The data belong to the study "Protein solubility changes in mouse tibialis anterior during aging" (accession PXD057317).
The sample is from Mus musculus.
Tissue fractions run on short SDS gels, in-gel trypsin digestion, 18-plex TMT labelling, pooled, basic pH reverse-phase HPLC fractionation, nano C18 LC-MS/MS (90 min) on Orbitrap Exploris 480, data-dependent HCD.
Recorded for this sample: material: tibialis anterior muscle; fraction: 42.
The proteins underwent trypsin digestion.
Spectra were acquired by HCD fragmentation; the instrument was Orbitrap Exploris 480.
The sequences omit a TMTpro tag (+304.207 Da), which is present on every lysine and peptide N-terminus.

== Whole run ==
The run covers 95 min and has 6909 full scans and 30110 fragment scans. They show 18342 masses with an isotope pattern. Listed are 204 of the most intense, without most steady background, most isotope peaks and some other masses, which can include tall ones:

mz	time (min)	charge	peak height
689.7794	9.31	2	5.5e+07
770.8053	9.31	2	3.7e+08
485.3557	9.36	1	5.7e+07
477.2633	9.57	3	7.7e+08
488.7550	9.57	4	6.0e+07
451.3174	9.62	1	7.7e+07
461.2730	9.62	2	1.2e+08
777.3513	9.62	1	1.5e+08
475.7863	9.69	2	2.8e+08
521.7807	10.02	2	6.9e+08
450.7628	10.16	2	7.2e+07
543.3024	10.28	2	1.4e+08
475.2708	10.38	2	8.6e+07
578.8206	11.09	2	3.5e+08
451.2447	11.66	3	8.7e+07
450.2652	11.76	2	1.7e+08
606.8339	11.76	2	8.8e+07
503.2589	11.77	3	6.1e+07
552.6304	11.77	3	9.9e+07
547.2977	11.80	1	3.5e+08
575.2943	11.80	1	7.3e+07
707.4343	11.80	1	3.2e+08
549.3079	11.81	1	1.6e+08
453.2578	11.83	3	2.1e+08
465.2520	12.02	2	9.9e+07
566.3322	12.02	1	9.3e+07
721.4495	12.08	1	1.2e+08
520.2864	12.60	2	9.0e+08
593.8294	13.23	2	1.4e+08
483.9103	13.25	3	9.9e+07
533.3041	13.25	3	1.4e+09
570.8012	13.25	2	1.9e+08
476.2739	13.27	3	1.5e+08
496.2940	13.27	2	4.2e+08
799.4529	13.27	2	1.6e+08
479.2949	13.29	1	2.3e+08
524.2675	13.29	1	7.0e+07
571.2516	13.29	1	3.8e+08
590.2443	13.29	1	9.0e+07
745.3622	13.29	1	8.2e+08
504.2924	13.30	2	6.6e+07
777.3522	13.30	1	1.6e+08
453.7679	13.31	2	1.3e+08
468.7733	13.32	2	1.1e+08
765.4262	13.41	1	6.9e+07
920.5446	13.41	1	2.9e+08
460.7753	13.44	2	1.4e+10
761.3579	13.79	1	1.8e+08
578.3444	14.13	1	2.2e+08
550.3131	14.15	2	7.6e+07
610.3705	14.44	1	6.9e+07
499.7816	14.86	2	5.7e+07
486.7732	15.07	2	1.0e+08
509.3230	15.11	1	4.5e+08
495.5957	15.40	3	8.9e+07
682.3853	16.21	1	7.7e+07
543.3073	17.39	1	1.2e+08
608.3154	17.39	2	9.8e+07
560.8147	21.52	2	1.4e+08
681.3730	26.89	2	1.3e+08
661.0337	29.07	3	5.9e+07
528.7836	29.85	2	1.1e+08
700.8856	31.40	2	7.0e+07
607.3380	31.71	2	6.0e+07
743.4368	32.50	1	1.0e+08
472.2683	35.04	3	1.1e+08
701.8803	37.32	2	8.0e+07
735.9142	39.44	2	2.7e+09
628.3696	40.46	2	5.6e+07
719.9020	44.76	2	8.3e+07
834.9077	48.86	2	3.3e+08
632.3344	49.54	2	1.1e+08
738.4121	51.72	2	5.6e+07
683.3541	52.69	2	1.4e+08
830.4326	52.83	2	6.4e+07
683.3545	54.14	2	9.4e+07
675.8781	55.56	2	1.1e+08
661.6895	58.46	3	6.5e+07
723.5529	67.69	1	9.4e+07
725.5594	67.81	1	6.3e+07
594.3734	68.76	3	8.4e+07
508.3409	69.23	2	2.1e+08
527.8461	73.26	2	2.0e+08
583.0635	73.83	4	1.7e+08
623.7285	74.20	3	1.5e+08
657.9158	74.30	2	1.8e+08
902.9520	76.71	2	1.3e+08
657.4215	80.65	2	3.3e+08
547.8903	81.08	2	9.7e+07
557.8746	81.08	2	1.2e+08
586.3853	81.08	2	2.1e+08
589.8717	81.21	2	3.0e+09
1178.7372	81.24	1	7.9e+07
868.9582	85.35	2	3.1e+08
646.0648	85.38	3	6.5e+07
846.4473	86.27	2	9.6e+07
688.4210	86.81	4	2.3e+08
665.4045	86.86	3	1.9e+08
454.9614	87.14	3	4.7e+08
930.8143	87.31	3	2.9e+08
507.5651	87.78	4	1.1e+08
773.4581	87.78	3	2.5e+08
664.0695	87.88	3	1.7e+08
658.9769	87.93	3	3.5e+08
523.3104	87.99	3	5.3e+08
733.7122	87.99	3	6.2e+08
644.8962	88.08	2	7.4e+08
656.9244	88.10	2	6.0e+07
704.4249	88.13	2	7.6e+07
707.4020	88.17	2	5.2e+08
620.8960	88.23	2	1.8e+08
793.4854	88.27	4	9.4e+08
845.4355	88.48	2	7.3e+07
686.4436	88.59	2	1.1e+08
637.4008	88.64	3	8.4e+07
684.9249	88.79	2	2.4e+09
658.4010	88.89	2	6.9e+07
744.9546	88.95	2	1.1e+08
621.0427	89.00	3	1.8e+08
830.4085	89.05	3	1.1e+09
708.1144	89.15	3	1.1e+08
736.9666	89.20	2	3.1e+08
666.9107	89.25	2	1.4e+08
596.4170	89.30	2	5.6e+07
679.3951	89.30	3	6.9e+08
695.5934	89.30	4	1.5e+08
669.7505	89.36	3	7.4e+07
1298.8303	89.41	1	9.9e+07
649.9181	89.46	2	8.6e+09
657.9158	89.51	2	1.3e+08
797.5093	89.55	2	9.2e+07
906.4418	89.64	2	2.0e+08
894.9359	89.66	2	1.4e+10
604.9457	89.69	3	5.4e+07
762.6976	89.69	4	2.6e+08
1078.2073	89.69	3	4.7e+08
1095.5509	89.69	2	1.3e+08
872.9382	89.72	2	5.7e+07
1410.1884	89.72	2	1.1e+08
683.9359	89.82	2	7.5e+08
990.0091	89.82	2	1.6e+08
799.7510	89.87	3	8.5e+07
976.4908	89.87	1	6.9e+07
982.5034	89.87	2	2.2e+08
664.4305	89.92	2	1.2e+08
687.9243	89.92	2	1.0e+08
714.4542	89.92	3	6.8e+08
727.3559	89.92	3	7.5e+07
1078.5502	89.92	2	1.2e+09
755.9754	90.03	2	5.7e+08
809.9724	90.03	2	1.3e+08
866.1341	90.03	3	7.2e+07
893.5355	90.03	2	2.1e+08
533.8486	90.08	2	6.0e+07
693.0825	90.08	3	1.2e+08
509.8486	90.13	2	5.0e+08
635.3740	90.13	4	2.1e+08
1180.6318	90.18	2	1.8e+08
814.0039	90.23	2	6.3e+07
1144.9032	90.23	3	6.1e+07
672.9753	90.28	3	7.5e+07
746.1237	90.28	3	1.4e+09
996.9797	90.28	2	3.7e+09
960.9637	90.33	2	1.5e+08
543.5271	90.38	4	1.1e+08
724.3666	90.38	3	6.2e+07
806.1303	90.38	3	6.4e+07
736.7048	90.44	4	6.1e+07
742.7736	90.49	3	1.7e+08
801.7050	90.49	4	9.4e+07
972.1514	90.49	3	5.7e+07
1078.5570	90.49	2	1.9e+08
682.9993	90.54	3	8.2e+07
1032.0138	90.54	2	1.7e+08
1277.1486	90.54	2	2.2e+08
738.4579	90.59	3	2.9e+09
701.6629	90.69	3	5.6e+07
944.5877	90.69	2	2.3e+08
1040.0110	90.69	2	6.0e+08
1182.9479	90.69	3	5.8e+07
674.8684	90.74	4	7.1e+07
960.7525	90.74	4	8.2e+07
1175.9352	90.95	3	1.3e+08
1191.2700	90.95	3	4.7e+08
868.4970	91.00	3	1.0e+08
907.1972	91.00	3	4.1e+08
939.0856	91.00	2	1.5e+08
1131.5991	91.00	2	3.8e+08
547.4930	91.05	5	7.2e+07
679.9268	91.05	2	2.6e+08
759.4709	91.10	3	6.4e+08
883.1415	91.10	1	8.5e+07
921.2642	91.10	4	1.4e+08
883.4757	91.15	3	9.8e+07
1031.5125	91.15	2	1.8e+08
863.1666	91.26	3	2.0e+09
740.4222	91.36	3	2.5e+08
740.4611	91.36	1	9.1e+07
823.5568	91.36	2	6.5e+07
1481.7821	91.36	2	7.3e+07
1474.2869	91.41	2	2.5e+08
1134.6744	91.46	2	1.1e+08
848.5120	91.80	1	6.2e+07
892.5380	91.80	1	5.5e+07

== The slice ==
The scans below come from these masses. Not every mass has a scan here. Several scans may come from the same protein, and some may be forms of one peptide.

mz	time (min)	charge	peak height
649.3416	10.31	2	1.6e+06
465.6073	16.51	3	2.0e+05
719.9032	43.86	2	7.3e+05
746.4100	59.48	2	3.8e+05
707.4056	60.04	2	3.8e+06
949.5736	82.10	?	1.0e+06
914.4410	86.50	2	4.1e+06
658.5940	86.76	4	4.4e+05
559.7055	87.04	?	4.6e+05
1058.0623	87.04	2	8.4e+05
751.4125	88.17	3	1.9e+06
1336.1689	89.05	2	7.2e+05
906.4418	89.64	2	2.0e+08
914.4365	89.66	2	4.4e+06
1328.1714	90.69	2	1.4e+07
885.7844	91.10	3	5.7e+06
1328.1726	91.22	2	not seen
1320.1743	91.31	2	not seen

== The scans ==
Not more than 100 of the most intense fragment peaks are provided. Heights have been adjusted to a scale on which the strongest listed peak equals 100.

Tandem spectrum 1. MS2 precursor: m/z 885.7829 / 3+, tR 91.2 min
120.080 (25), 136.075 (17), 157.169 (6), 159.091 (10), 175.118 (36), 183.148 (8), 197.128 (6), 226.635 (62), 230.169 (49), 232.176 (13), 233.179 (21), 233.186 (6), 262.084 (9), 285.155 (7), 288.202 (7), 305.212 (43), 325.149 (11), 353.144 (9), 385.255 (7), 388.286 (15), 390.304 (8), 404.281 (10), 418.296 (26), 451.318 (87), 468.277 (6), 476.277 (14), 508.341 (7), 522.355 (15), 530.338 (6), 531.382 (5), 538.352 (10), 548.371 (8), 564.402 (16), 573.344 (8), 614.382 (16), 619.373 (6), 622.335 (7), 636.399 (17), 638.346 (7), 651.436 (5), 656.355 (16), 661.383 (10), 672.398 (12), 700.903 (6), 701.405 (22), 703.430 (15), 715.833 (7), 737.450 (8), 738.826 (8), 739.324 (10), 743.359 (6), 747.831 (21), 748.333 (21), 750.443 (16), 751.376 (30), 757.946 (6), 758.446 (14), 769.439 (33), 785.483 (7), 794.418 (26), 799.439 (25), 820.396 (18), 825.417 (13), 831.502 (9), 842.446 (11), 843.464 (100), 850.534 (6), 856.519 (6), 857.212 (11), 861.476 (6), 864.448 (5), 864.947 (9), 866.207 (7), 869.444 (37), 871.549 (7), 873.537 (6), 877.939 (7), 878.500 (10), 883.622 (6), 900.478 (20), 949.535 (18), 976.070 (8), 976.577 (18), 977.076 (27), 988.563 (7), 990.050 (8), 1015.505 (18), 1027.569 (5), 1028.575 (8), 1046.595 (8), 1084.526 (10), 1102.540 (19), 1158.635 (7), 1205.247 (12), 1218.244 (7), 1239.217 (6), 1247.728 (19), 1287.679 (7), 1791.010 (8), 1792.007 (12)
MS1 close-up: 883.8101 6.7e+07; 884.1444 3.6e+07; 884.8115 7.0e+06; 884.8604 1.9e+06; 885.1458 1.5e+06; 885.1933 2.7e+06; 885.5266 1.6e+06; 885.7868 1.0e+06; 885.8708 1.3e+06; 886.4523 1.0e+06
Possible peptides:
1) YSTLMDSMNM[Oxidation]VLAQNNAK: 60%
2) YSTLMDSM[Oxidation]NMVLAQNNAK: 40%
Source protein: Nebulin (Neb, A0A571BF58)
Marked peaks (best match): 451.32 is y1 +K | 522.36 is y2 +A | 636.40 is y3 +N | 750.44 is y4 +N | 878.50 is y5 +Q | 949.54 is y6 +A | 468.28 is b1 +Y | 656.36 is b3 +ST | 769.44 is b4 +L | 900.48 is b5 +M | 1015.51 is b6 +D | 1102.54 is b7 +S | 619.37 is y3-NH3 | 861.48 is y5-NH3 | 638.35 is b3-H2O | 1084.53 is b7-H2O | 864.45 is p-CH4SO+++ | 136.08 is imm Y | 305.21 is tag ion

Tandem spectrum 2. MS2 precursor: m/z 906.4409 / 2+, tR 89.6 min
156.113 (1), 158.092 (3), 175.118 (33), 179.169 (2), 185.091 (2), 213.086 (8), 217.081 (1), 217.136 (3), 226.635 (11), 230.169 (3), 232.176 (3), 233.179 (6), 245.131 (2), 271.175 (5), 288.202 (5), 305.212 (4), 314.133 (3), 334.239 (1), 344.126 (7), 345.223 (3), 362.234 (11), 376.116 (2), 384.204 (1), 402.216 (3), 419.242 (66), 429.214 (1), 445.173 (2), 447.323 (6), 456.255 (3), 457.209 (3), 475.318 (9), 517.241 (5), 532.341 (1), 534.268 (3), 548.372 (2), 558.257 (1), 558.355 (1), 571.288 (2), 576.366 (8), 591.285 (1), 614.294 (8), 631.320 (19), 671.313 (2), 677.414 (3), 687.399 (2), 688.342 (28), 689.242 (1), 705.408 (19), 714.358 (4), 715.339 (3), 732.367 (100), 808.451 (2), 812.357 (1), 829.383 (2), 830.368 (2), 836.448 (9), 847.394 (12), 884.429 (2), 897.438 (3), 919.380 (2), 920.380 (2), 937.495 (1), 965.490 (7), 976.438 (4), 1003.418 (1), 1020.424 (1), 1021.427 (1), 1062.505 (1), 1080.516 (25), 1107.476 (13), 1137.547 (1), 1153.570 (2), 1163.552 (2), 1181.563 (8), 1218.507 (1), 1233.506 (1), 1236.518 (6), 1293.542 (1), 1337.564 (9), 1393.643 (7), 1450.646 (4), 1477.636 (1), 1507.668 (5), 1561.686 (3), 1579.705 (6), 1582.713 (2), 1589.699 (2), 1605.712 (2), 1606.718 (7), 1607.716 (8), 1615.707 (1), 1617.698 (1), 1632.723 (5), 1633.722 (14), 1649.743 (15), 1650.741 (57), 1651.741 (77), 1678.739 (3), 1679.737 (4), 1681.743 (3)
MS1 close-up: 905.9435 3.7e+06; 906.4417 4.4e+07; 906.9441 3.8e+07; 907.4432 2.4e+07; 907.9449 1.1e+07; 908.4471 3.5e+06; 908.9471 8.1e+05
Possible peptides:
1) GLTEMEDTPDMLR: 99%
Source protein: Nebulin (Neb, A0A571BF58)
Marked peaks: 175.12 is y1 +R | 288.20 is y2 +L | 419.24 is y3 +M | 534.27 is y4 +D | 631.32 is y5 +P | 732.37 is y6 +T | 847.39 is y7 +D | 976.44 is y8 +E | 1107.48 is y9 +M | 1236.52 is y10 +E | 1337.56 is y11 +T | 1450.65 is y12 +L | 362.23 is b1 +G | 475.32 is b2 +L | 576.37 is b3 +T | 705.41 is b4 +E | 836.45 is b5 +M | 965.49 is b6 +E | 1080.52 is b7 +D | 1181.56 is b8 +T | 1393.64 is b10 +PD | 158.09 is y1-NH3 | 271.18 is y2-NH3 | 402.22 is y3-NH3 | 517.24 is y4-NH3 | 614.29 is y5-NH3 | 714.36 is y6-H2O | 715.34 is y6-NH3 | 829.38 is y7-H2O | 830.37 is y7-NH3 | 1218.51 is y10-H2O | 558.36 is b3-H2O | 687.40 is b4-H2O | 1062.51 is b7-H2O | 1163.55 is b8-H2O | 334.24 is a1 | 447.32 is a2 | 548.37 is a3 | 677.41 is a4 | 808.45 is a5 | 937.50 is a6 | 1153.57 is a8 | 897.44 is p-H2O++ | 185.09 is int. PD-CO | 213.09 is int. PD | 217.08 is int. DT | 217.14 is int. ML-CO | 245.13 is int. ML | 314.13 is int. DTP | 344.13 is int. PDM | 376.12 is int. MED | 445.17 is int. TPDM | 457.21 is int. PDML | 305.21 is tag ion

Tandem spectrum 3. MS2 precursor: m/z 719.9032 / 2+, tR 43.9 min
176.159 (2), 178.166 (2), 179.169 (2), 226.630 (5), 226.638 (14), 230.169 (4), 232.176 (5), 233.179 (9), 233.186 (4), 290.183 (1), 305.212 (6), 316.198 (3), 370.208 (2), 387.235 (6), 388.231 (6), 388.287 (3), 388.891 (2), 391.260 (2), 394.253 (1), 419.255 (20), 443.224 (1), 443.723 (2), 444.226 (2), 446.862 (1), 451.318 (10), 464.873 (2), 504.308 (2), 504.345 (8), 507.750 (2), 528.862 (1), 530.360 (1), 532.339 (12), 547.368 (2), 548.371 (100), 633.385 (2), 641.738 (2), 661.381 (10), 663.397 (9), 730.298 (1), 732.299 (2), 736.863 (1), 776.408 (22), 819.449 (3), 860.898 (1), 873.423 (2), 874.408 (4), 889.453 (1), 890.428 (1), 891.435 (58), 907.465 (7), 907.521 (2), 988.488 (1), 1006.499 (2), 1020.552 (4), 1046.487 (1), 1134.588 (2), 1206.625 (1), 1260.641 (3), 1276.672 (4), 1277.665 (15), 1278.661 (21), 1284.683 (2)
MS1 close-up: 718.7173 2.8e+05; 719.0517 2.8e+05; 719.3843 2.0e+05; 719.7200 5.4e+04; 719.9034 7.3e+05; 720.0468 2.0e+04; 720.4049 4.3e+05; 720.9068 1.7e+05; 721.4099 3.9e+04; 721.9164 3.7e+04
Possible peptides:
1) NIEDDPK: 99%
Source protein: Nebulin (Neb, A0A571BF58)
Marked peaks: 451.32 is y1 +K | 548.37 is y2 +P | 663.40 is y3 +D | 907.47 is y5 +ED | 1020.55 is y6 +I | 419.26 is b1 +N | 532.34 is b2 +I | 661.38 is b3 +E | 776.41 is b4 +D | 891.44 is b5 +D | 988.49 is b6 +P | 530.36 is y2-H2O | 889.45 is y5-H2O | 873.42 is b5-H2O | 874.41 is b5-NH3 | 391.26 is a1 | 504.35 is a2 | 633.39 is a3 | 305.21 is tag ion

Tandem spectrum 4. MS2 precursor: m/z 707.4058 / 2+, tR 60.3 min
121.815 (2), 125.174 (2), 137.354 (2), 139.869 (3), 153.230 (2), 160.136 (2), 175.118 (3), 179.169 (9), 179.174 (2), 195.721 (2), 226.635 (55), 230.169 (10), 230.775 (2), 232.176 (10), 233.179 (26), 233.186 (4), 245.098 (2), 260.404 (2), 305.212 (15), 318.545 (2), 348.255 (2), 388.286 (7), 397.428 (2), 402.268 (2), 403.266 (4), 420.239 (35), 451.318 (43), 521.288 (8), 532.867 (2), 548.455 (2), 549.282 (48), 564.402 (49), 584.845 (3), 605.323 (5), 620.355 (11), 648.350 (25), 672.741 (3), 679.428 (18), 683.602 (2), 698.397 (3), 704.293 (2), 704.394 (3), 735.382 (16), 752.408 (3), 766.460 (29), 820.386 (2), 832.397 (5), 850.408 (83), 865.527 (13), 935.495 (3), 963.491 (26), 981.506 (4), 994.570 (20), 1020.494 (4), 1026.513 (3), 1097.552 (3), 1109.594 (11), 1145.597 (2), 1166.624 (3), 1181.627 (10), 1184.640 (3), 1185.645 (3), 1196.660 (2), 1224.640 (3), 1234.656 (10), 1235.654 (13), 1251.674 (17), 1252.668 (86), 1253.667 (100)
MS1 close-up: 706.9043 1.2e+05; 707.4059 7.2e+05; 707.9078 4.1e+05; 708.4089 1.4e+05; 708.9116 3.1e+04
Possible peptides:
1) DEVSDLK: 99%
Source protein: Nebulin (Neb, A0A571BF58)
Marked peaks: 451.32 is y1 +K | 564.40 is y2 +L | 679.43 is y3 +D | 766.46 is y4 +S | 865.53 is y5 +V | 994.57 is y6 +E | 420.24 is b1 +D | 549.28 is b2 +E | 648.35 is b3 +V | 735.38 is b4 +S | 850.41 is b5 +D | 963.49 is b6 +L | 832.40 is b5-H2O | 521.29 is a2 | 620.36 is a3 | 935.50 is a6 | 698.40 is p-H2O++ | 305.21 is tag ion

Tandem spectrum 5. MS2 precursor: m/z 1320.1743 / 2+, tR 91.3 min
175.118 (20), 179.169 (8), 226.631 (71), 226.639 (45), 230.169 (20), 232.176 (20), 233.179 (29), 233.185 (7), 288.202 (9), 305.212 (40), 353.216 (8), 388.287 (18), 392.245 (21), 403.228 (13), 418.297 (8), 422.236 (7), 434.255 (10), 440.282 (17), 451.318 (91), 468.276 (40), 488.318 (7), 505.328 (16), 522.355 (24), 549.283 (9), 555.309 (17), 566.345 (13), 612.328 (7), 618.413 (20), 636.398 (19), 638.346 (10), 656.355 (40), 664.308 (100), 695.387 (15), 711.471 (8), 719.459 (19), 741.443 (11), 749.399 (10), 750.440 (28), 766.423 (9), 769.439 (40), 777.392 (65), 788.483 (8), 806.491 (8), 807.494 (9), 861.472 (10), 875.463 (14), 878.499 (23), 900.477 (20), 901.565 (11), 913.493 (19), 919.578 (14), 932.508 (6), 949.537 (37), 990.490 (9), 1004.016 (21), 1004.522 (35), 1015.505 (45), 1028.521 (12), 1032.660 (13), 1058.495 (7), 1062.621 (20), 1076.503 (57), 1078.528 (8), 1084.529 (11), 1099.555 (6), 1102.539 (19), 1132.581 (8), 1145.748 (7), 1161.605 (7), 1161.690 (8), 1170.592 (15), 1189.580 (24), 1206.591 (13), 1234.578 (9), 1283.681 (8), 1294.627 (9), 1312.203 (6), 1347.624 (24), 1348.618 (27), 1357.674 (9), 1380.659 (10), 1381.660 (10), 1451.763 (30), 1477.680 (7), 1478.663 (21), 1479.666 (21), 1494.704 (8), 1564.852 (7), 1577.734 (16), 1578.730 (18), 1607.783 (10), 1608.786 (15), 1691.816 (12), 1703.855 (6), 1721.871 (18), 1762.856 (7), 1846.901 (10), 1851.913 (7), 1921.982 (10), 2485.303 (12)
Possible peptides:
1) YSTLMDSMNMVLAQNNAK: 99%
Source protein: Nebulin (Neb, A0A571BF58)
Marked peaks: 451.32 is y1 +K | 522.36 is y2 +A | 636.40 is y3 +N | 750.44 is y4 +N | 878.50 is y5 +Q | 949.54 is y6 +A | 1062.62 is y7 +L | 1161.69 is y8 +V | 468.28 is b1 +Y | 555.31 is b2 +S | 656.36 is b3 +T | 769.44 is b4 +L | 900.48 is b5 +M | 1015.51 is b6 +D | 1102.54 is b7 +S | 1347.62 is b9 +MN | 1478.66 is b10 +M | 1577.73 is b11 +V | 505.33 is y2-NH3 | 861.47 is y5-NH3 | 932.51 is y6-NH3 | 1721.87 is y13-H2O | 638.35 is b3-H2O | 1084.53 is b7-H2O | 440.28 is a1 | 741.44 is a4 | 305.21 is tag ion | 1348.62 is b9 M+1 | 1479.67 is b10 M+1 | 1578.73 is b11 M+1

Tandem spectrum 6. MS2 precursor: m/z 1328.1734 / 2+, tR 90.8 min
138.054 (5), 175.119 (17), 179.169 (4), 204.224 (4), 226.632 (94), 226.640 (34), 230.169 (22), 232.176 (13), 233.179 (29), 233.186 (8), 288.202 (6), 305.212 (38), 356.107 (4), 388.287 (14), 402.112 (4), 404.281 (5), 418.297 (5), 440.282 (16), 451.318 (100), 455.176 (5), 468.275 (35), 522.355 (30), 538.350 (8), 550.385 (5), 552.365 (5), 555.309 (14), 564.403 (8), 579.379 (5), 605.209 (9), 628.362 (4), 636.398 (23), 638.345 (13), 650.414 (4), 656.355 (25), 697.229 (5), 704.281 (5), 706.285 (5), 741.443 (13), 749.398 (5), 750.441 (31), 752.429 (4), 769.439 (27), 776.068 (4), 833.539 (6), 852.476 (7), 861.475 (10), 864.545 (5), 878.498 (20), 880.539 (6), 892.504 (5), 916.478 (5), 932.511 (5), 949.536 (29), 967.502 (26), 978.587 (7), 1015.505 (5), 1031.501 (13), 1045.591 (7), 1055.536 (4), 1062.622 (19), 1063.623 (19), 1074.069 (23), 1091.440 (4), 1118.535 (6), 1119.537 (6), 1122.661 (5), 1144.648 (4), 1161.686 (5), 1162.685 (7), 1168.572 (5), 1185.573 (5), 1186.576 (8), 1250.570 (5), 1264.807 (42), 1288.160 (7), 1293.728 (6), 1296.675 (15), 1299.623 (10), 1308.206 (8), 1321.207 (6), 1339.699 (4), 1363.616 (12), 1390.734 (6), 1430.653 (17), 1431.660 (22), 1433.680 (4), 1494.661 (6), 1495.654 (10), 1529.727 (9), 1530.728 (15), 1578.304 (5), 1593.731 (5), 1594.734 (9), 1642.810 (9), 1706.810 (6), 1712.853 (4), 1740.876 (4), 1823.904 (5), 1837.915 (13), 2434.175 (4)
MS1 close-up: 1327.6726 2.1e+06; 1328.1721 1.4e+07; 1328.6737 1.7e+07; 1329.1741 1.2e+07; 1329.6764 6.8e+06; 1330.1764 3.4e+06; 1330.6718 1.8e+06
Compared with scan 5, the neutral mass is about 16.00 Da heavier. The peaks in common include scan 5's y1, y2, y3, y4, y5, y6, y7 and y8. Shifted by that mass: scan 5's b5 to 916.48, b6 to 1031.50, b7 to 1118.54, b9 to 1363.62, b10 to 1494.66.
Possible peptides:
1) YSTLM[Oxidation]DSMNMVLAQNNAK: 99%
Source protein: Nebulin (Neb, A0A571BF58)
Marked peaks: 451.32 is y1 +K | 522.36 is y2 +A | 636.40 is y3 +N | 750.44 is y4 +N | 878.50 is y5 +Q | 949.54 is y6 +A | 1062.62 is y7 +L | 1161.69 is y8 +V | 468.28 is b1 +Y | 555.31 is b2 +S | 656.36 is b3 +T | 769.44 is b4 +L | 916.48 is b5 +M[Oxidation] | 1031.50 is b6 +D | 1118.54 is b7 +S | 1363.62 is b9 +MN | 1494.66 is b10 +M | 1593.73 is b11 +V | 1706.81 is b12 +L | 861.48 is y5-NH3 | 932.51 is y6-NH3 | 1045.59 is y7-NH3 | 638.35 is b3-H2O | 852.48 is b5-CH4SO | 967.50 is b6-CH4SO | 1185.57 is b8-CH4SO | 1299.62 is b9-CH4SO | 1430.65 is b10-CH4SO | 1529.73 is b11-CH4SO | 1642.81 is b12-CH4SO | 440.28 is a1 | 628.36 is a3 | 741.44 is a4 | 305.21 is tag ion | 1063.62 is y7 M+1 | 1119.54 is b7 M+1 | 1162.69 is y8 M+1 | 1431.66 is b10-CH4SO M+1 | 1495.65 is b10 M+1 | 1530.73 is b11-CH4SO M+1 | 1594.73 is b11 M+1

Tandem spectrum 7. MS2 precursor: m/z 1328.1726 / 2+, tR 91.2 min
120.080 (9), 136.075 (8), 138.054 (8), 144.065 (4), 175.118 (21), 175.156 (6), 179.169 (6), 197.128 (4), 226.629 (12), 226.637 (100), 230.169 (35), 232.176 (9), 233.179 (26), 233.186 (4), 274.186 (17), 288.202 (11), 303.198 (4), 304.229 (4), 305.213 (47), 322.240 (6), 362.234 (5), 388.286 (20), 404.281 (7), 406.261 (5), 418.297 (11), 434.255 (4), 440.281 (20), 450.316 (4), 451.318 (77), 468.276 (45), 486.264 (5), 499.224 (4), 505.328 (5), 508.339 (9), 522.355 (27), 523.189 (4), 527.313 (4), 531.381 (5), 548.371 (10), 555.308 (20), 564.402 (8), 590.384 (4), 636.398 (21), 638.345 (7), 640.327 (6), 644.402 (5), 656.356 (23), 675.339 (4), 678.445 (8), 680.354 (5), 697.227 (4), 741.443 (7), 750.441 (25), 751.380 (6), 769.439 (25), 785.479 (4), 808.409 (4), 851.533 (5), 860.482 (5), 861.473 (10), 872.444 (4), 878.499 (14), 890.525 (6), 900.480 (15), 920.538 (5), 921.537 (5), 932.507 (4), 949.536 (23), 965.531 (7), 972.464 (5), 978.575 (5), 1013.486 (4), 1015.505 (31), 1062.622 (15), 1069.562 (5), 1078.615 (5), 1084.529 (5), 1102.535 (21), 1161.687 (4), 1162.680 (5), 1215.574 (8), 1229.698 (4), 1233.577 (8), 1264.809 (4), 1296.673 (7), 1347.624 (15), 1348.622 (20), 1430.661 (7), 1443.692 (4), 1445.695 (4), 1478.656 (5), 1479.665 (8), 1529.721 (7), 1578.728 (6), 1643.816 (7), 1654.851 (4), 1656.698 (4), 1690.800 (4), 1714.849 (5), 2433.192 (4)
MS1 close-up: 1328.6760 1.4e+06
The same precursor as scan 6 and at about the same time. A modification may sit on another residue here, which would move the fragments between the two sites. Recurring here: that scan's y1, y2, y3, y4, y5, y6, y7 and y8.
Possible peptides:
1) YSTLMDSMNM[Oxidation]VLAQNNAK: 99%
Source protein: Nebulin (Neb, A0A571BF58)
Marked peaks: 451.32 is y1 +K | 522.36 is y2 +A | 636.40 is y3 +N | 750.44 is y4 +N | 878.50 is y5 +Q | 949.54 is y6 +A | 1062.62 is y7 +L | 1161.69 is y8 +V | 468.28 is b1 +Y | 555.31 is b2 +S | 656.36 is b3 +T | 769.44 is b4 +L | 900.48 is b5 +M | 1015.51 is b6 +D | 1102.54 is b7 +S | 1233.58 is b8 +M | 1347.62 is b9 +N | 505.33 is y2-NH3 | 861.47 is y5-NH3 | 932.51 is y6-NH3 | 638.35 is b3-H2O | 1084.53 is b7-H2O | 1215.57 is b8-H2O | 1430.66 is b10-CH4SO | 1529.72 is b11-CH4SO | 440.28 is a1 | 527.31 is a2 | 741.44 is a4 | 136.08 is imm Y | 305.21 is tag ion | 1162.68 is y8 M+1 | 1348.62 is b9 M+1

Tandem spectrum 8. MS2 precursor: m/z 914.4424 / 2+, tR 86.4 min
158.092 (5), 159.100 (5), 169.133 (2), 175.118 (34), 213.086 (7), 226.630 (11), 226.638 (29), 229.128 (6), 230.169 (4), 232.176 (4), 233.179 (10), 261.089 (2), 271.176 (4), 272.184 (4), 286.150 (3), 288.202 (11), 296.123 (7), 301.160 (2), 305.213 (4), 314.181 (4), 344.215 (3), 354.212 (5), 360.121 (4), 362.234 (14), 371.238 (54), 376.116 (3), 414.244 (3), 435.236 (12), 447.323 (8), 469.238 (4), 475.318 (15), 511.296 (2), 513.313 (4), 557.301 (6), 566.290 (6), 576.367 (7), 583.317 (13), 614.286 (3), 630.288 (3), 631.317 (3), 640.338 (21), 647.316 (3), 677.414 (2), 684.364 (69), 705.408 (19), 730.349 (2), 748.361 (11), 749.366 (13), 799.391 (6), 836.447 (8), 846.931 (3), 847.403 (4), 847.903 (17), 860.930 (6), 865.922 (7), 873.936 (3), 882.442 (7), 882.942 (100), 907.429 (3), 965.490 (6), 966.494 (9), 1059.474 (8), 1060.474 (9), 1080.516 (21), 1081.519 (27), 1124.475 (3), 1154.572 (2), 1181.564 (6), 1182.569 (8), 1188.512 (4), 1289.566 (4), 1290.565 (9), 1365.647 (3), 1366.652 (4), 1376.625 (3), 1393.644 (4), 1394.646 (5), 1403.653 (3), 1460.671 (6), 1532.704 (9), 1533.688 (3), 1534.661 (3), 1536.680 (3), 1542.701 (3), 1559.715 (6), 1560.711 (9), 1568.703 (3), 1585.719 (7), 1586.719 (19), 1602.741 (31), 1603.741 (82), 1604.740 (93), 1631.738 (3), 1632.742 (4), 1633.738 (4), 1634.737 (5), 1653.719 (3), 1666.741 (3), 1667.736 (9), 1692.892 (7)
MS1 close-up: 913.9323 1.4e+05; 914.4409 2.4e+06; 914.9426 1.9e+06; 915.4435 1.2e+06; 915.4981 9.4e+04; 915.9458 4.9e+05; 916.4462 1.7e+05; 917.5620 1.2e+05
Compared with scan 2, this peptide measures about 16.00 Da heavier. Shared peaks include scan 2's b4, b5, b6, b7, b8, b10, y1 and y2. Shifted by that mass: scan 2's y3 to 435.24, y5 to 647.32, y6 to 748.36.
Possible peptides:
1) GLTEMEDTPDM[Oxidation]LR: 99%
Source protein: Nebulin (Neb, A0A571BF58)
Marked peaks: 175.12 is y1 +R | 288.20 is y2 +L | 435.24 is y3 +M[Oxidation] | 647.32 is y5 +PD | 748.36 is y6 +T | 362.23 is b1 +G | 475.32 is b2 +L | 576.37 is b3 +T | 705.41 is b4 +E | 836.45 is b5 +M | 965.49 is b6 +E | 1080.52 is b7 +D | 1181.56 is b8 +T | 1393.64 is b10 +PD | 158.09 is y1-NH3 | 271.18 is y2-NH3 | 371.24 is y3-CH4SO | 583.32 is y5-CH4SO | 630.29 is y5-NH3 | 684.36 is y6-CH4SO | 730.35 is y6-H2O | 799.39 is y7-CH4SO | 1059.47 is y9-CH4SO | 1188.51 is y10-CH4SO | 1289.57 is y11-CH4SO | 447.32 is a2 | 677.41 is a4 | 1365.65 is a10 | 882.44 is p-CH4SO++ | 305.21 is tag ion | 1060.47 is y9-CH4SO M+1 | 1081.52 is b7 M+1 | 1182.57 is b8 M+1 | 1366.65 is a10 M+1 | 1394.65 is b10 M+1

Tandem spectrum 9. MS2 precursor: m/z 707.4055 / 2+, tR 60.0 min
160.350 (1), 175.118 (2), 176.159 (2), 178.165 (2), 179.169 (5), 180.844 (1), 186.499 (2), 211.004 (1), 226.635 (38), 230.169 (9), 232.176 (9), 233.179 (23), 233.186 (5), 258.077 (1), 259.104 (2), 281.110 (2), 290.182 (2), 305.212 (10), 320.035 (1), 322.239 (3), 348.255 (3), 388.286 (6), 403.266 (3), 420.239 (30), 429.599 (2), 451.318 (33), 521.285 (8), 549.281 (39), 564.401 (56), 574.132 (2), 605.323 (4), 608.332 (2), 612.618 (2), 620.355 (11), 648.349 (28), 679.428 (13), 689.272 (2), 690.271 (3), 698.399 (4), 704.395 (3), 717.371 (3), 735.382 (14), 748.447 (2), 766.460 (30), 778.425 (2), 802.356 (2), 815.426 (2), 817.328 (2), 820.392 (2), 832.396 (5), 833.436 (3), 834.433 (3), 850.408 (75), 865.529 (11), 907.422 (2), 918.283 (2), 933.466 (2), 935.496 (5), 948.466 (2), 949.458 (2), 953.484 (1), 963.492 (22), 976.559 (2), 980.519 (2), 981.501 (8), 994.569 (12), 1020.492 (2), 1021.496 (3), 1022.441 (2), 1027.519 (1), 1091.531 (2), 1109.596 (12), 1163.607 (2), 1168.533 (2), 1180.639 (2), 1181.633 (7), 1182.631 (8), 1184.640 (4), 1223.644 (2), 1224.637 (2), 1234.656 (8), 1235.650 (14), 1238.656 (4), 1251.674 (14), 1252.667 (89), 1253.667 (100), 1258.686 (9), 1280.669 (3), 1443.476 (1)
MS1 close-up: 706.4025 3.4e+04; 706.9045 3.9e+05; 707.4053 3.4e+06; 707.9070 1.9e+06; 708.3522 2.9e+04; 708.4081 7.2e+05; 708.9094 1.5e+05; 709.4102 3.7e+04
The same precursor as scan 4 and at about the same time. The peaks in common include that scan's b5, b6, y1, y2, y3, y4, y5 and y6.
Possible peptides:
1) DEVSDLK: 99%
Source protein: Nebulin (Neb, A0A571BF58)
Marked peaks: 451.32 is y1 +K | 564.40 is y2 +L | 679.43 is y3 +D | 766.46 is y4 +S | 865.53 is y5 +V | 994.57 is y6 +E | 420.24 is b1 +D | 549.28 is b2 +E | 648.35 is b3 +V | 735.38 is b4 +S | 850.41 is b5 +D | 963.49 is b6 +L | 748.45 is y4-H2O | 976.56 is y6-H2O | 717.37 is b4-H2O | 832.40 is b5-H2O | 521.29 is a2 | 620.36 is a3 | 935.50 is a6 | 698.40 is p-H2O++ | 305.21 is tag ion

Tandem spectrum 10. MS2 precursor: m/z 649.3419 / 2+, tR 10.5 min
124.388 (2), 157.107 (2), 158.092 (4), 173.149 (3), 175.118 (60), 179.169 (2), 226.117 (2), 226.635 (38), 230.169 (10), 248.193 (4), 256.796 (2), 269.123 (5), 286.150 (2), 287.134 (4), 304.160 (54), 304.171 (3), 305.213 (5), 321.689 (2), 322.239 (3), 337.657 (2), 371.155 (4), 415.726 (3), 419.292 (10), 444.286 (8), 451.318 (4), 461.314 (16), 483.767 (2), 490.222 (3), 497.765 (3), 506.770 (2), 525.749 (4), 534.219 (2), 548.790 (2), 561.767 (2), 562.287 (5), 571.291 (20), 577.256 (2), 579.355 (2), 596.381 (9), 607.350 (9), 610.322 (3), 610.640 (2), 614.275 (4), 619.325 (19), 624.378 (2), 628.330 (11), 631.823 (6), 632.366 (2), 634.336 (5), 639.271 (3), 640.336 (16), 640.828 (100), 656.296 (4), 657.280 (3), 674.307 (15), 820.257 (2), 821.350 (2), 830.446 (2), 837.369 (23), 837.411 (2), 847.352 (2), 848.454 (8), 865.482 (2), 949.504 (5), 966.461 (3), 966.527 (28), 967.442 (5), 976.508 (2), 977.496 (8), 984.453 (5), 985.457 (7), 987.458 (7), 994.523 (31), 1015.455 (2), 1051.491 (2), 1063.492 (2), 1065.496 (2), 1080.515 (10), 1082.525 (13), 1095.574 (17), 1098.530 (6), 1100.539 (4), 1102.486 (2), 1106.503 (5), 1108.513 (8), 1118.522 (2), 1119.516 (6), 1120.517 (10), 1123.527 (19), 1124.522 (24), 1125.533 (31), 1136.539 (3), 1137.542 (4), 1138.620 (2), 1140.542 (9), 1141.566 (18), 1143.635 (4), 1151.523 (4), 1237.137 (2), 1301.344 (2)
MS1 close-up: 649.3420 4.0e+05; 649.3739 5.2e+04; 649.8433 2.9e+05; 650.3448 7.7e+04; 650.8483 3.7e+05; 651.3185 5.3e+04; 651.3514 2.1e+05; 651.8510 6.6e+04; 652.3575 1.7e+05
Possible peptides:
1) RYPSGEER: 99%
Source protein: NADH dehydrogenase [ubiquinone] iron-sulfur protein 8, mitochondrial (Ndufs8, Q8K3J1)
Marked peaks: 175.12 is y1 +R | 304.16 is y2 +E | 490.22 is y4 +GE | 577.26 is y5 +S | 674.31 is y6 +P | 337.66 is y6++ | 837.37 is y7 +Y | 461.31 is b1 +R | 624.38 is b2 +Y | 865.48 is b5 +PSG | 994.52 is b6 +E | 497.77 is b6++ | 562.29 is b7++ +E | 157.11 is y1-H2O | 158.09 is y1-NH3 | 286.15 is y2-H2O | 287.13 is y2-NH3 | 656.30 is y6-H2O | 657.28 is y6-NH3 | 607.35 is b2-NH3 | 848.45 is b5-NH3 | 976.51 is b6-H2O | 977.50 is b6-NH3 | 596.38 is a2 | 966.53 is a6 | 640.34 is p-H2O++ | 640.83 is p-NH3++ | 371.16 is int. PSGE | 305.21 is tag ion

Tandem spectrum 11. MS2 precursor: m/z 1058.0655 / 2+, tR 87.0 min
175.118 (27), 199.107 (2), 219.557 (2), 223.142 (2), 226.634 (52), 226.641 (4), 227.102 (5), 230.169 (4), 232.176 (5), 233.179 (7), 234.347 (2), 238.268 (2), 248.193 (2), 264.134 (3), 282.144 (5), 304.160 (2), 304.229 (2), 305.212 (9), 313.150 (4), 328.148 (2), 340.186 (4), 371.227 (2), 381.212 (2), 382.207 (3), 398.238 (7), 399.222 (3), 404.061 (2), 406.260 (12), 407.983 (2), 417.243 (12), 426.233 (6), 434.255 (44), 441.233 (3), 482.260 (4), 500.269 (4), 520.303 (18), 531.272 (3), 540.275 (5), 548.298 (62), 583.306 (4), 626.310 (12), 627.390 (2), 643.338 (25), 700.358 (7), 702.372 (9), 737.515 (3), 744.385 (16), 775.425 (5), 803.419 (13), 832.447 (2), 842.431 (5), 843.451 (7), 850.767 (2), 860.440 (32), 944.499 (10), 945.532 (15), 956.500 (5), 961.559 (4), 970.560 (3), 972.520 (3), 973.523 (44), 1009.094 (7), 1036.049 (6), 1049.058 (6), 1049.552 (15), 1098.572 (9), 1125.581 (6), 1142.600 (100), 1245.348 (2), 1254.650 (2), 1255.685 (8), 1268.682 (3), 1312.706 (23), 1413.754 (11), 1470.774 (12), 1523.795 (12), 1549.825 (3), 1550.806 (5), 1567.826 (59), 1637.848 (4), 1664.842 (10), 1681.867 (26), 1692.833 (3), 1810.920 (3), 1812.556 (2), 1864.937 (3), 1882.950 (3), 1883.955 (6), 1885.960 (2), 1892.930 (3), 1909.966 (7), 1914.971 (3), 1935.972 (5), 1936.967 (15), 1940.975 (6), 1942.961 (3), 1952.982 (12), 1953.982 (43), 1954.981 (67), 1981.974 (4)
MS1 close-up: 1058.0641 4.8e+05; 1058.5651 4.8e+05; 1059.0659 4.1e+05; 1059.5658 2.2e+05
Possible peptides:
1) ENPGTGIPTTVTPEIER: 99%
Source protein: Nebulin (Neb, A0A571BF58)
Marked peaks: 175.12 is y1 +R | 304.16 is y2 +E | 417.24 is y3 +I | 643.34 is y5 +PE | 744.39 is y6 +T | 843.45 is y7 +V | 944.50 is y8 +T | 1142.60 is y10 +PT | 1255.69 is y11 +I | 1312.71 is y12 +G | 1413.75 is y13 +T | 1470.77 is y14 +G | 1567.83 is y15 +P | 1681.87 is y16 +N | 434.26 is b1 +E | 548.30 is b2 +N | 702.37 is b4 +PG | 803.42 is b5 +T | 860.44 is b6 +G | 973.52 is b7 +I | 626.31 is y5-NH3 | 1125.58 is y10-NH3 | 1549.83 is y15-H2O | 1550.81 is y15-NH3 | 1664.84 is y16-NH3 | 531.27 is b2-NH3 | 842.43 is b6-H2O | 956.50 is b7-NH3 | 1254.65 is b10-H2O | 406.26 is a1 | 520.30 is a2 | 775.43 is a5 | 832.45 is a6 | 945.53 is a7 | 1049.06 is p-H2O++ | 1049.55 is p-NH3++ | 199.11 is int. PT | 227.10 is int. PE | 313.15 is int. PGTG | 328.15 is int. TPE | 340.19 is int. PEI | 399.22 is int. PTTV | 426.23 is int. PGTGI | 441.23 is int. TPEI | 500.27 is int. PTTVT | 305.21 is tag ion

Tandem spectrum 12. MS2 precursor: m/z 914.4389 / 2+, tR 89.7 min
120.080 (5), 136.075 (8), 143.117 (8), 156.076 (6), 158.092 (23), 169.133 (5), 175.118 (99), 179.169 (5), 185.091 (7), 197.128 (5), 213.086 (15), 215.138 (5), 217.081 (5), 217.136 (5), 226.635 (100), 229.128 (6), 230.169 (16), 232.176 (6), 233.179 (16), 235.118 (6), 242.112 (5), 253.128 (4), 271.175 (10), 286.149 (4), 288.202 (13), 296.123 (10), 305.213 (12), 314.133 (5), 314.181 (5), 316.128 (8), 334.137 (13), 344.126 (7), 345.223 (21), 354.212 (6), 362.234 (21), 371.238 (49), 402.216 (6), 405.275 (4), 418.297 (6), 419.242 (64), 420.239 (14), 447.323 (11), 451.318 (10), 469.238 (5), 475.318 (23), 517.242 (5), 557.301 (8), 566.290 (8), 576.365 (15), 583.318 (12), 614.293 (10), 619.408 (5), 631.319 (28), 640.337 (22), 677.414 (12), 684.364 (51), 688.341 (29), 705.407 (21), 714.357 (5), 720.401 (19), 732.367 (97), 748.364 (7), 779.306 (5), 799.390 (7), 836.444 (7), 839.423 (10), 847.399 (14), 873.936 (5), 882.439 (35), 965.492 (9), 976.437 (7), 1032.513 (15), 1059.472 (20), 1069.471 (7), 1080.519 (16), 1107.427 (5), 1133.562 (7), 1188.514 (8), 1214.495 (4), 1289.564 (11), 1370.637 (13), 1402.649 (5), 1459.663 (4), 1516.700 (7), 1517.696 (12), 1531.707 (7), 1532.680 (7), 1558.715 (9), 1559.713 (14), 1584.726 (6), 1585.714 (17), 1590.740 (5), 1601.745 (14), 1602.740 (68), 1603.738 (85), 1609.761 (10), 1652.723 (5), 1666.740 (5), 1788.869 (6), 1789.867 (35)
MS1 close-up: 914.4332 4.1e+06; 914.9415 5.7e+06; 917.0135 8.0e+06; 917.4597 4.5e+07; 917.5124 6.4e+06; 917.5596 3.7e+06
Same precursor as scan 8, but 3 min later. A modification may sit on another residue here, which would move the fragments between the two sites. The peaks in common include that scan's b1, b2, b3, b4, y1 and y2.
Possible peptides:
1) GLTEM[Oxidation]EDTPDMLR: 99%
Source protein: Nebulin (Neb, A0A571BF58)
Marked peaks: 175.12 is y1 +R | 288.20 is y2 +L | 419.24 is y3 +M | 631.32 is y5 +PD | 732.37 is y6 +T | 847.40 is y7 +D | 976.44 is y8 +E | 362.23 is b1 +G | 475.32 is b2 +L | 576.37 is b3 +T | 705.41 is b4 +E | 158.09 is y1-NH3 | 271.18 is y2-NH3 | 402.22 is y3-NH3 | 517.24 is y4-NH3 | 614.29 is y5-NH3 | 714.36 is y6-H2O | 1059.47 is y9-CH4SO | 1188.51 is y10-CH4SO | 1289.56 is y11-CH4SO | 1402.65 is y12-CH4SO | 1032.51 is b7-CH4SO | 1133.56 is b8-CH4SO | 447.32 is a2 | 677.41 is a4 | 882.44 is p-CH4SO++ | 296.12 is int. DTP-H2O | 314.13 is int. DTP | 344.13 is int. PDM | 305.21 is tag ion | 420.24 is y3 M+1

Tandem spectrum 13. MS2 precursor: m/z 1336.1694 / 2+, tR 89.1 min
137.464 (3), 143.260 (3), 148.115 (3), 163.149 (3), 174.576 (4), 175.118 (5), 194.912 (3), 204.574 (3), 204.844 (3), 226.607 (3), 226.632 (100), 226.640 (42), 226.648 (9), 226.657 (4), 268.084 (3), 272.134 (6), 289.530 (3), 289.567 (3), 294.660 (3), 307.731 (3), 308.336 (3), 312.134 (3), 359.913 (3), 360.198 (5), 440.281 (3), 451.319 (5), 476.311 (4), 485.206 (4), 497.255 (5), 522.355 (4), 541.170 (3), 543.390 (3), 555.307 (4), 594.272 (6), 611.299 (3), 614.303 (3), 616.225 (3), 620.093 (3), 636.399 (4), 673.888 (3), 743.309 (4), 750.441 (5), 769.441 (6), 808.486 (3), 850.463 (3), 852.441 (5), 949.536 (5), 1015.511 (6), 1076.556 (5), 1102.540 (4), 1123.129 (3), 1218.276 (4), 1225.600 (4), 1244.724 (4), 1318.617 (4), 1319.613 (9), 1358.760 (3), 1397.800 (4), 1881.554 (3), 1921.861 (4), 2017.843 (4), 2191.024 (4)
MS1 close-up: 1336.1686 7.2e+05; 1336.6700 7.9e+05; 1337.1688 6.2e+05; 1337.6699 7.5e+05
Relative to scan 6, the neutral mass is about 15.99 Da heavier. The peaks in common include scan 6's b2, b4, y1, y2, y3, y4 and y6.
Possible peptides:
1) YSTLMDSM[Oxidation]NM[Oxidation]VLAQNNAK: 90%
Source protein: Nebulin (Neb, A0A571BF58)
Marked peaks: 451.32 is y1 +K | 522.36 is y2 +A | 636.40 is y3 +N | 750.44 is y4 +N | 949.54 is y6 +AQ | 555.31 is b2 +YS | 769.44 is b4 +TL | 1015.51 is b6 +MD | 1102.54 is b7 +S | 1244.72 is y9-CH4SO | 1358.76 is y10-CH4SO | 440.28 is a1

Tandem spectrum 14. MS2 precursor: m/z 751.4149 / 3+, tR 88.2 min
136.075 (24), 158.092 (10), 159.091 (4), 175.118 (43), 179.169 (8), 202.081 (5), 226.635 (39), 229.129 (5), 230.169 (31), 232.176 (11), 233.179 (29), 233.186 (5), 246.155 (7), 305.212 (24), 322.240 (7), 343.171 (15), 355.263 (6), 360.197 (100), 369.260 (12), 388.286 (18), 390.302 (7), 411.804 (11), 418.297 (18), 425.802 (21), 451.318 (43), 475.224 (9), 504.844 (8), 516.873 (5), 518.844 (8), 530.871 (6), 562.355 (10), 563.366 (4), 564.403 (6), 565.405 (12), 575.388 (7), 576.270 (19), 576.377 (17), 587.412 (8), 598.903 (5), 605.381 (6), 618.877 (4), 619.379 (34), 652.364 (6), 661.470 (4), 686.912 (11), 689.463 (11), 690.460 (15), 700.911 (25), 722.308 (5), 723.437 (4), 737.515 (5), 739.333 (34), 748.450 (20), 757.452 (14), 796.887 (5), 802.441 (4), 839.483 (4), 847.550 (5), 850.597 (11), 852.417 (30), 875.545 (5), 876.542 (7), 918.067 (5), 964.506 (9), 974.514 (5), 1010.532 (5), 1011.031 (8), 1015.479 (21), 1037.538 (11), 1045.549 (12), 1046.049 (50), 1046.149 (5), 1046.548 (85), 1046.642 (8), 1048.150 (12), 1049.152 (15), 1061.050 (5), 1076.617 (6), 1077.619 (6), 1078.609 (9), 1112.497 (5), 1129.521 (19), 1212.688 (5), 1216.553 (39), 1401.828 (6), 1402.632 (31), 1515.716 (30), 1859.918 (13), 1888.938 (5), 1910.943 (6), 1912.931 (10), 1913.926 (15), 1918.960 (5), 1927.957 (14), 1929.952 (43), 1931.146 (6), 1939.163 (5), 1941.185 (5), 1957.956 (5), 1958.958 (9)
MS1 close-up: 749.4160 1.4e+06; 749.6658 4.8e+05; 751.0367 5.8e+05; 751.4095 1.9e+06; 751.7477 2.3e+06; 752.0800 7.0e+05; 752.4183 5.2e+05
Possible peptides:
1) KLWSNYLYTDNAR: 99%
Source protein: Nebulin (Neb, A0A571BF58)
Marked peaks: 175.12 is y1 +R | 246.16 is y2 +A | 360.20 is y3 +N | 475.22 is y4 +D | 576.27 is y5 +T | 739.33 is y6 +Y | 852.42 is y7 +L | 1015.48 is y8 +Y | 1129.52 is y9 +N | 1216.55 is y10 +S | 1402.63 is y11 +W | 1515.72 is y12 +L | 737.52 is b1 +K | 369.26 is b1++ | 850.60 is b2 +L | 425.80 is b2++ | 518.84 is b3++ +W | 562.36 is b4++ +S | 619.38 is b5++ +N | 700.91 is b6++ +Y | 757.45 is b7++ +L | 158.09 is y1-NH3 | 229.13 is y2-NH3 | 343.17 is y3-NH3 | 722.31 is y6-NH3 | 1112.50 is y9-NH3 | 748.45 is b7-H2O++ | 202.08 is int. SN | 136.08 is imm Y | 159.09 is imm W | 305.21 is tag ion

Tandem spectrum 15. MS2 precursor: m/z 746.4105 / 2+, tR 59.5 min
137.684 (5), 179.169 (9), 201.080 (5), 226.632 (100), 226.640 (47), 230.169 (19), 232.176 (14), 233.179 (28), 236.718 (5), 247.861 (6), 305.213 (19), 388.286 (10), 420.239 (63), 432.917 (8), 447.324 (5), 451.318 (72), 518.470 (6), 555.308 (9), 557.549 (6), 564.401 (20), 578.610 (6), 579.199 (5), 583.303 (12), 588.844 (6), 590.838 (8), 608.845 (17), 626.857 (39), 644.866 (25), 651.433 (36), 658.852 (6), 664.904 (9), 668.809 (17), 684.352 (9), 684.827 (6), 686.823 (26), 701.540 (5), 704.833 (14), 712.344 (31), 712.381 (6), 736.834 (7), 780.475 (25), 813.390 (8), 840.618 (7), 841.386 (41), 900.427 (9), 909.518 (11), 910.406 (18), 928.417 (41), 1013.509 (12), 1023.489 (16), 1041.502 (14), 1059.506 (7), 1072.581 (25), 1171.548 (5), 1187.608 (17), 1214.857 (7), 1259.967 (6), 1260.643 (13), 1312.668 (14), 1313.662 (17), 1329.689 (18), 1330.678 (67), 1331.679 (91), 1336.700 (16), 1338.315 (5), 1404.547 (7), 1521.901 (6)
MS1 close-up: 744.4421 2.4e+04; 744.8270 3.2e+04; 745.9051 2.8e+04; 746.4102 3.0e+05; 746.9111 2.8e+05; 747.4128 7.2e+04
Possible peptides:
1) DYEESIK: 99%
Source protein: Nebulin (Neb, A0A571BF58)
Marked peaks: 451.32 is y1 +K | 564.40 is y2 +I | 651.43 is y3 +S | 780.48 is y4 +E | 909.52 is y5 +E | 1072.58 is y6 +Y | 420.24 is b1 +D | 583.30 is b2 +Y | 712.34 is b3 +E | 841.39 is b4 +E | 928.42 is b5 +S | 1041.50 is b6 +I | 910.41 is b5-H2O | 1023.49 is b6-H2O | 555.31 is a2 | 684.35 is a3 | 813.39 is a4 | 900.43 is a5 | 1013.51 is a6 | 305.21 is tag ion

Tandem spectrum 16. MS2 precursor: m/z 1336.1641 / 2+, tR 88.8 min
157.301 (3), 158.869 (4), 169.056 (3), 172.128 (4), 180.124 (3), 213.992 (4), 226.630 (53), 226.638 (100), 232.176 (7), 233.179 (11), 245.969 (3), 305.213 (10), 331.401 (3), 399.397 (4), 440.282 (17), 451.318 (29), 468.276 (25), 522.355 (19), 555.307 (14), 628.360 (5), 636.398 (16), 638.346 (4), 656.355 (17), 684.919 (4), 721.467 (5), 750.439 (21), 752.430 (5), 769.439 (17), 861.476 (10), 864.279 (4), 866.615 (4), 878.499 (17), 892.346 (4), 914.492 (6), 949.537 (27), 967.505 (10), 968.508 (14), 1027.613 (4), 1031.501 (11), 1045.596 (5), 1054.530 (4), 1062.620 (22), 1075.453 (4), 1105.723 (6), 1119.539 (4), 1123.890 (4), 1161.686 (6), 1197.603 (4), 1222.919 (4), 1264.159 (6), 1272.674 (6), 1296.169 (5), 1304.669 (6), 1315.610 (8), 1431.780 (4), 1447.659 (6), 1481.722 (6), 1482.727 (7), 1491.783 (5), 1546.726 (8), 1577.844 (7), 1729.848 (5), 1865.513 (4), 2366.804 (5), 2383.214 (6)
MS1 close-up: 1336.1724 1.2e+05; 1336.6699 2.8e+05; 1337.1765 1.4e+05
The same precursor as scan 13 and at about the same time. A modification may sit on another residue here, which would move the fragments between the two sites. Shared peaks include scan 13's b2, b4, y1, y2, y3, y4 and y6.
Possible peptides:
1) YSTLM[Oxidation]DSM[Oxidation]NMVLAQNNAK: 65%
2) YSTLM[Oxidation]DSMNM[Oxidation]VLAQNNAK: 30%
Source protein: Nebulin (Neb, A0A571BF58)
Marked peaks (best match): 451.32 is y1 +K | 522.36 is y2 +A | 636.40 is y3 +N | 750.44 is y4 +N | 878.50 is y5 +Q | 949.54 is y6 +A | 1062.62 is y7 +L | 1161.69 is y8 +V | 468.28 is b1 +Y | 555.31 is b2 +S | 656.36 is b3 +T | 769.44 is b4 +L | 1031.50 is b6 +M[Oxidation]D | 861.48 is y5-NH3 | 1045.60 is y7-NH3 | 638.35 is b3-H2O | 967.51 is b6-CH4SO | 1054.53 is b7-CH4SO | 1315.61 is b9-CH4SO | 1729.85 is b13-CH4SO | 440.28 is a1 | 628.36 is a3 | 305.21 is tag ion

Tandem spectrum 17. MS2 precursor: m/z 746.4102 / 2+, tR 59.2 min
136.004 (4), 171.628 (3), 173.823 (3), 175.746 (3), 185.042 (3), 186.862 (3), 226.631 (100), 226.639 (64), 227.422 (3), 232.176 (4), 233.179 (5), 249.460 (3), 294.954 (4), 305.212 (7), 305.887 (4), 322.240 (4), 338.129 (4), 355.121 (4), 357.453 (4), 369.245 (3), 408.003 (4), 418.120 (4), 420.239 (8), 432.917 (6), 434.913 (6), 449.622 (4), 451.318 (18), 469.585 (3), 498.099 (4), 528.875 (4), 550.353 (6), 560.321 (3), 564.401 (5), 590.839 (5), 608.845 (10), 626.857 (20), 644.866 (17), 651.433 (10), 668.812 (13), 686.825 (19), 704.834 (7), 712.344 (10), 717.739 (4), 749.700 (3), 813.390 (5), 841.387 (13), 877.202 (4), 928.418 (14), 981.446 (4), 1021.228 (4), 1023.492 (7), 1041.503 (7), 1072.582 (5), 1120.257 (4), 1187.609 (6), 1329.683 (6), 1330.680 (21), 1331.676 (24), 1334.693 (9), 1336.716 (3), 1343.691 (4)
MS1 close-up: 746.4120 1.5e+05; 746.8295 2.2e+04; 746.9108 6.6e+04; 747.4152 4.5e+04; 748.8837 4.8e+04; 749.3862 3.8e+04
The same precursor as scan 15 and at about the same time. The peaks in common include scan 15's b3, b4, b5, b6, y1, y2, y3 and y6.
Possible peptides:
1) DYEESIK: 99%
Source protein: Nebulin (Neb, A0A571BF58)
Marked peaks: 451.32 is y1 +K | 564.40 is y2 +I | 651.43 is y3 +S | 1072.58 is y6 +YEE | 420.24 is b1 +D | 712.34 is b3 +YE | 841.39 is b4 +E | 928.42 is b5 +S | 1041.50 is b6 +I | 1023.49 is b6-H2O | 813.39 is a4 | 305.21 is tag ion

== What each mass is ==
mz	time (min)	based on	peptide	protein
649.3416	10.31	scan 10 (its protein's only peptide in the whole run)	RYPSGEER	Ndufs8 (rests on one peptide)
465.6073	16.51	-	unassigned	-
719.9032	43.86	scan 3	NIEDDPK	Neb
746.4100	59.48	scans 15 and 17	DYEESIK	Neb
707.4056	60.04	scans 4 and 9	DEVSDLK	Neb
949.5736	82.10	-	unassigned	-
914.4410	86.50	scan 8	GLTEMEDTPDM[Oxidation]LR	Neb
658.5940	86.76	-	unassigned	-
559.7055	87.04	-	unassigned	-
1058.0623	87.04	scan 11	ENPGTGIPTTVTPEIER	Neb
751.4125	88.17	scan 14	KLWSNYLYTDNAR	Neb
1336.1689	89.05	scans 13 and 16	YSTLMDSM[Oxidation]NM[Oxidation]VLAQNNAK	Neb
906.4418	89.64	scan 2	GLTEMEDTPDMLR	Neb
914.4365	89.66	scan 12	GLTEM[Oxidation]EDTPDMLR	Neb
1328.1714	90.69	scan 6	YSTLM[Oxidation]DSMNMVLAQNNAK	Neb
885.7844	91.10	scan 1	YSTLMDSMNM[Oxidation]VLAQNNAK (site uncertain)	Neb
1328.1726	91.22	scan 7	YSTLMDSMNM[Oxidation]VLAQNNAK	Neb
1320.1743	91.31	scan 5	YSTLMDSMNMVLAQNNAK	Neb

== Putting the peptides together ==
- Scans 1, 2, 3, 4, 5, 6, 7, 8, 9, 11, 12, 13, 14, 15, 16 and 17: 7 peptides of Nebulin (Neb, A0A571BF58). These scans cover residues 1964-1981, 3291-3297, 5843-5855, 6264-6270, 6699-6705, 6745-6757 and 6977-6993 of its 7523 residues.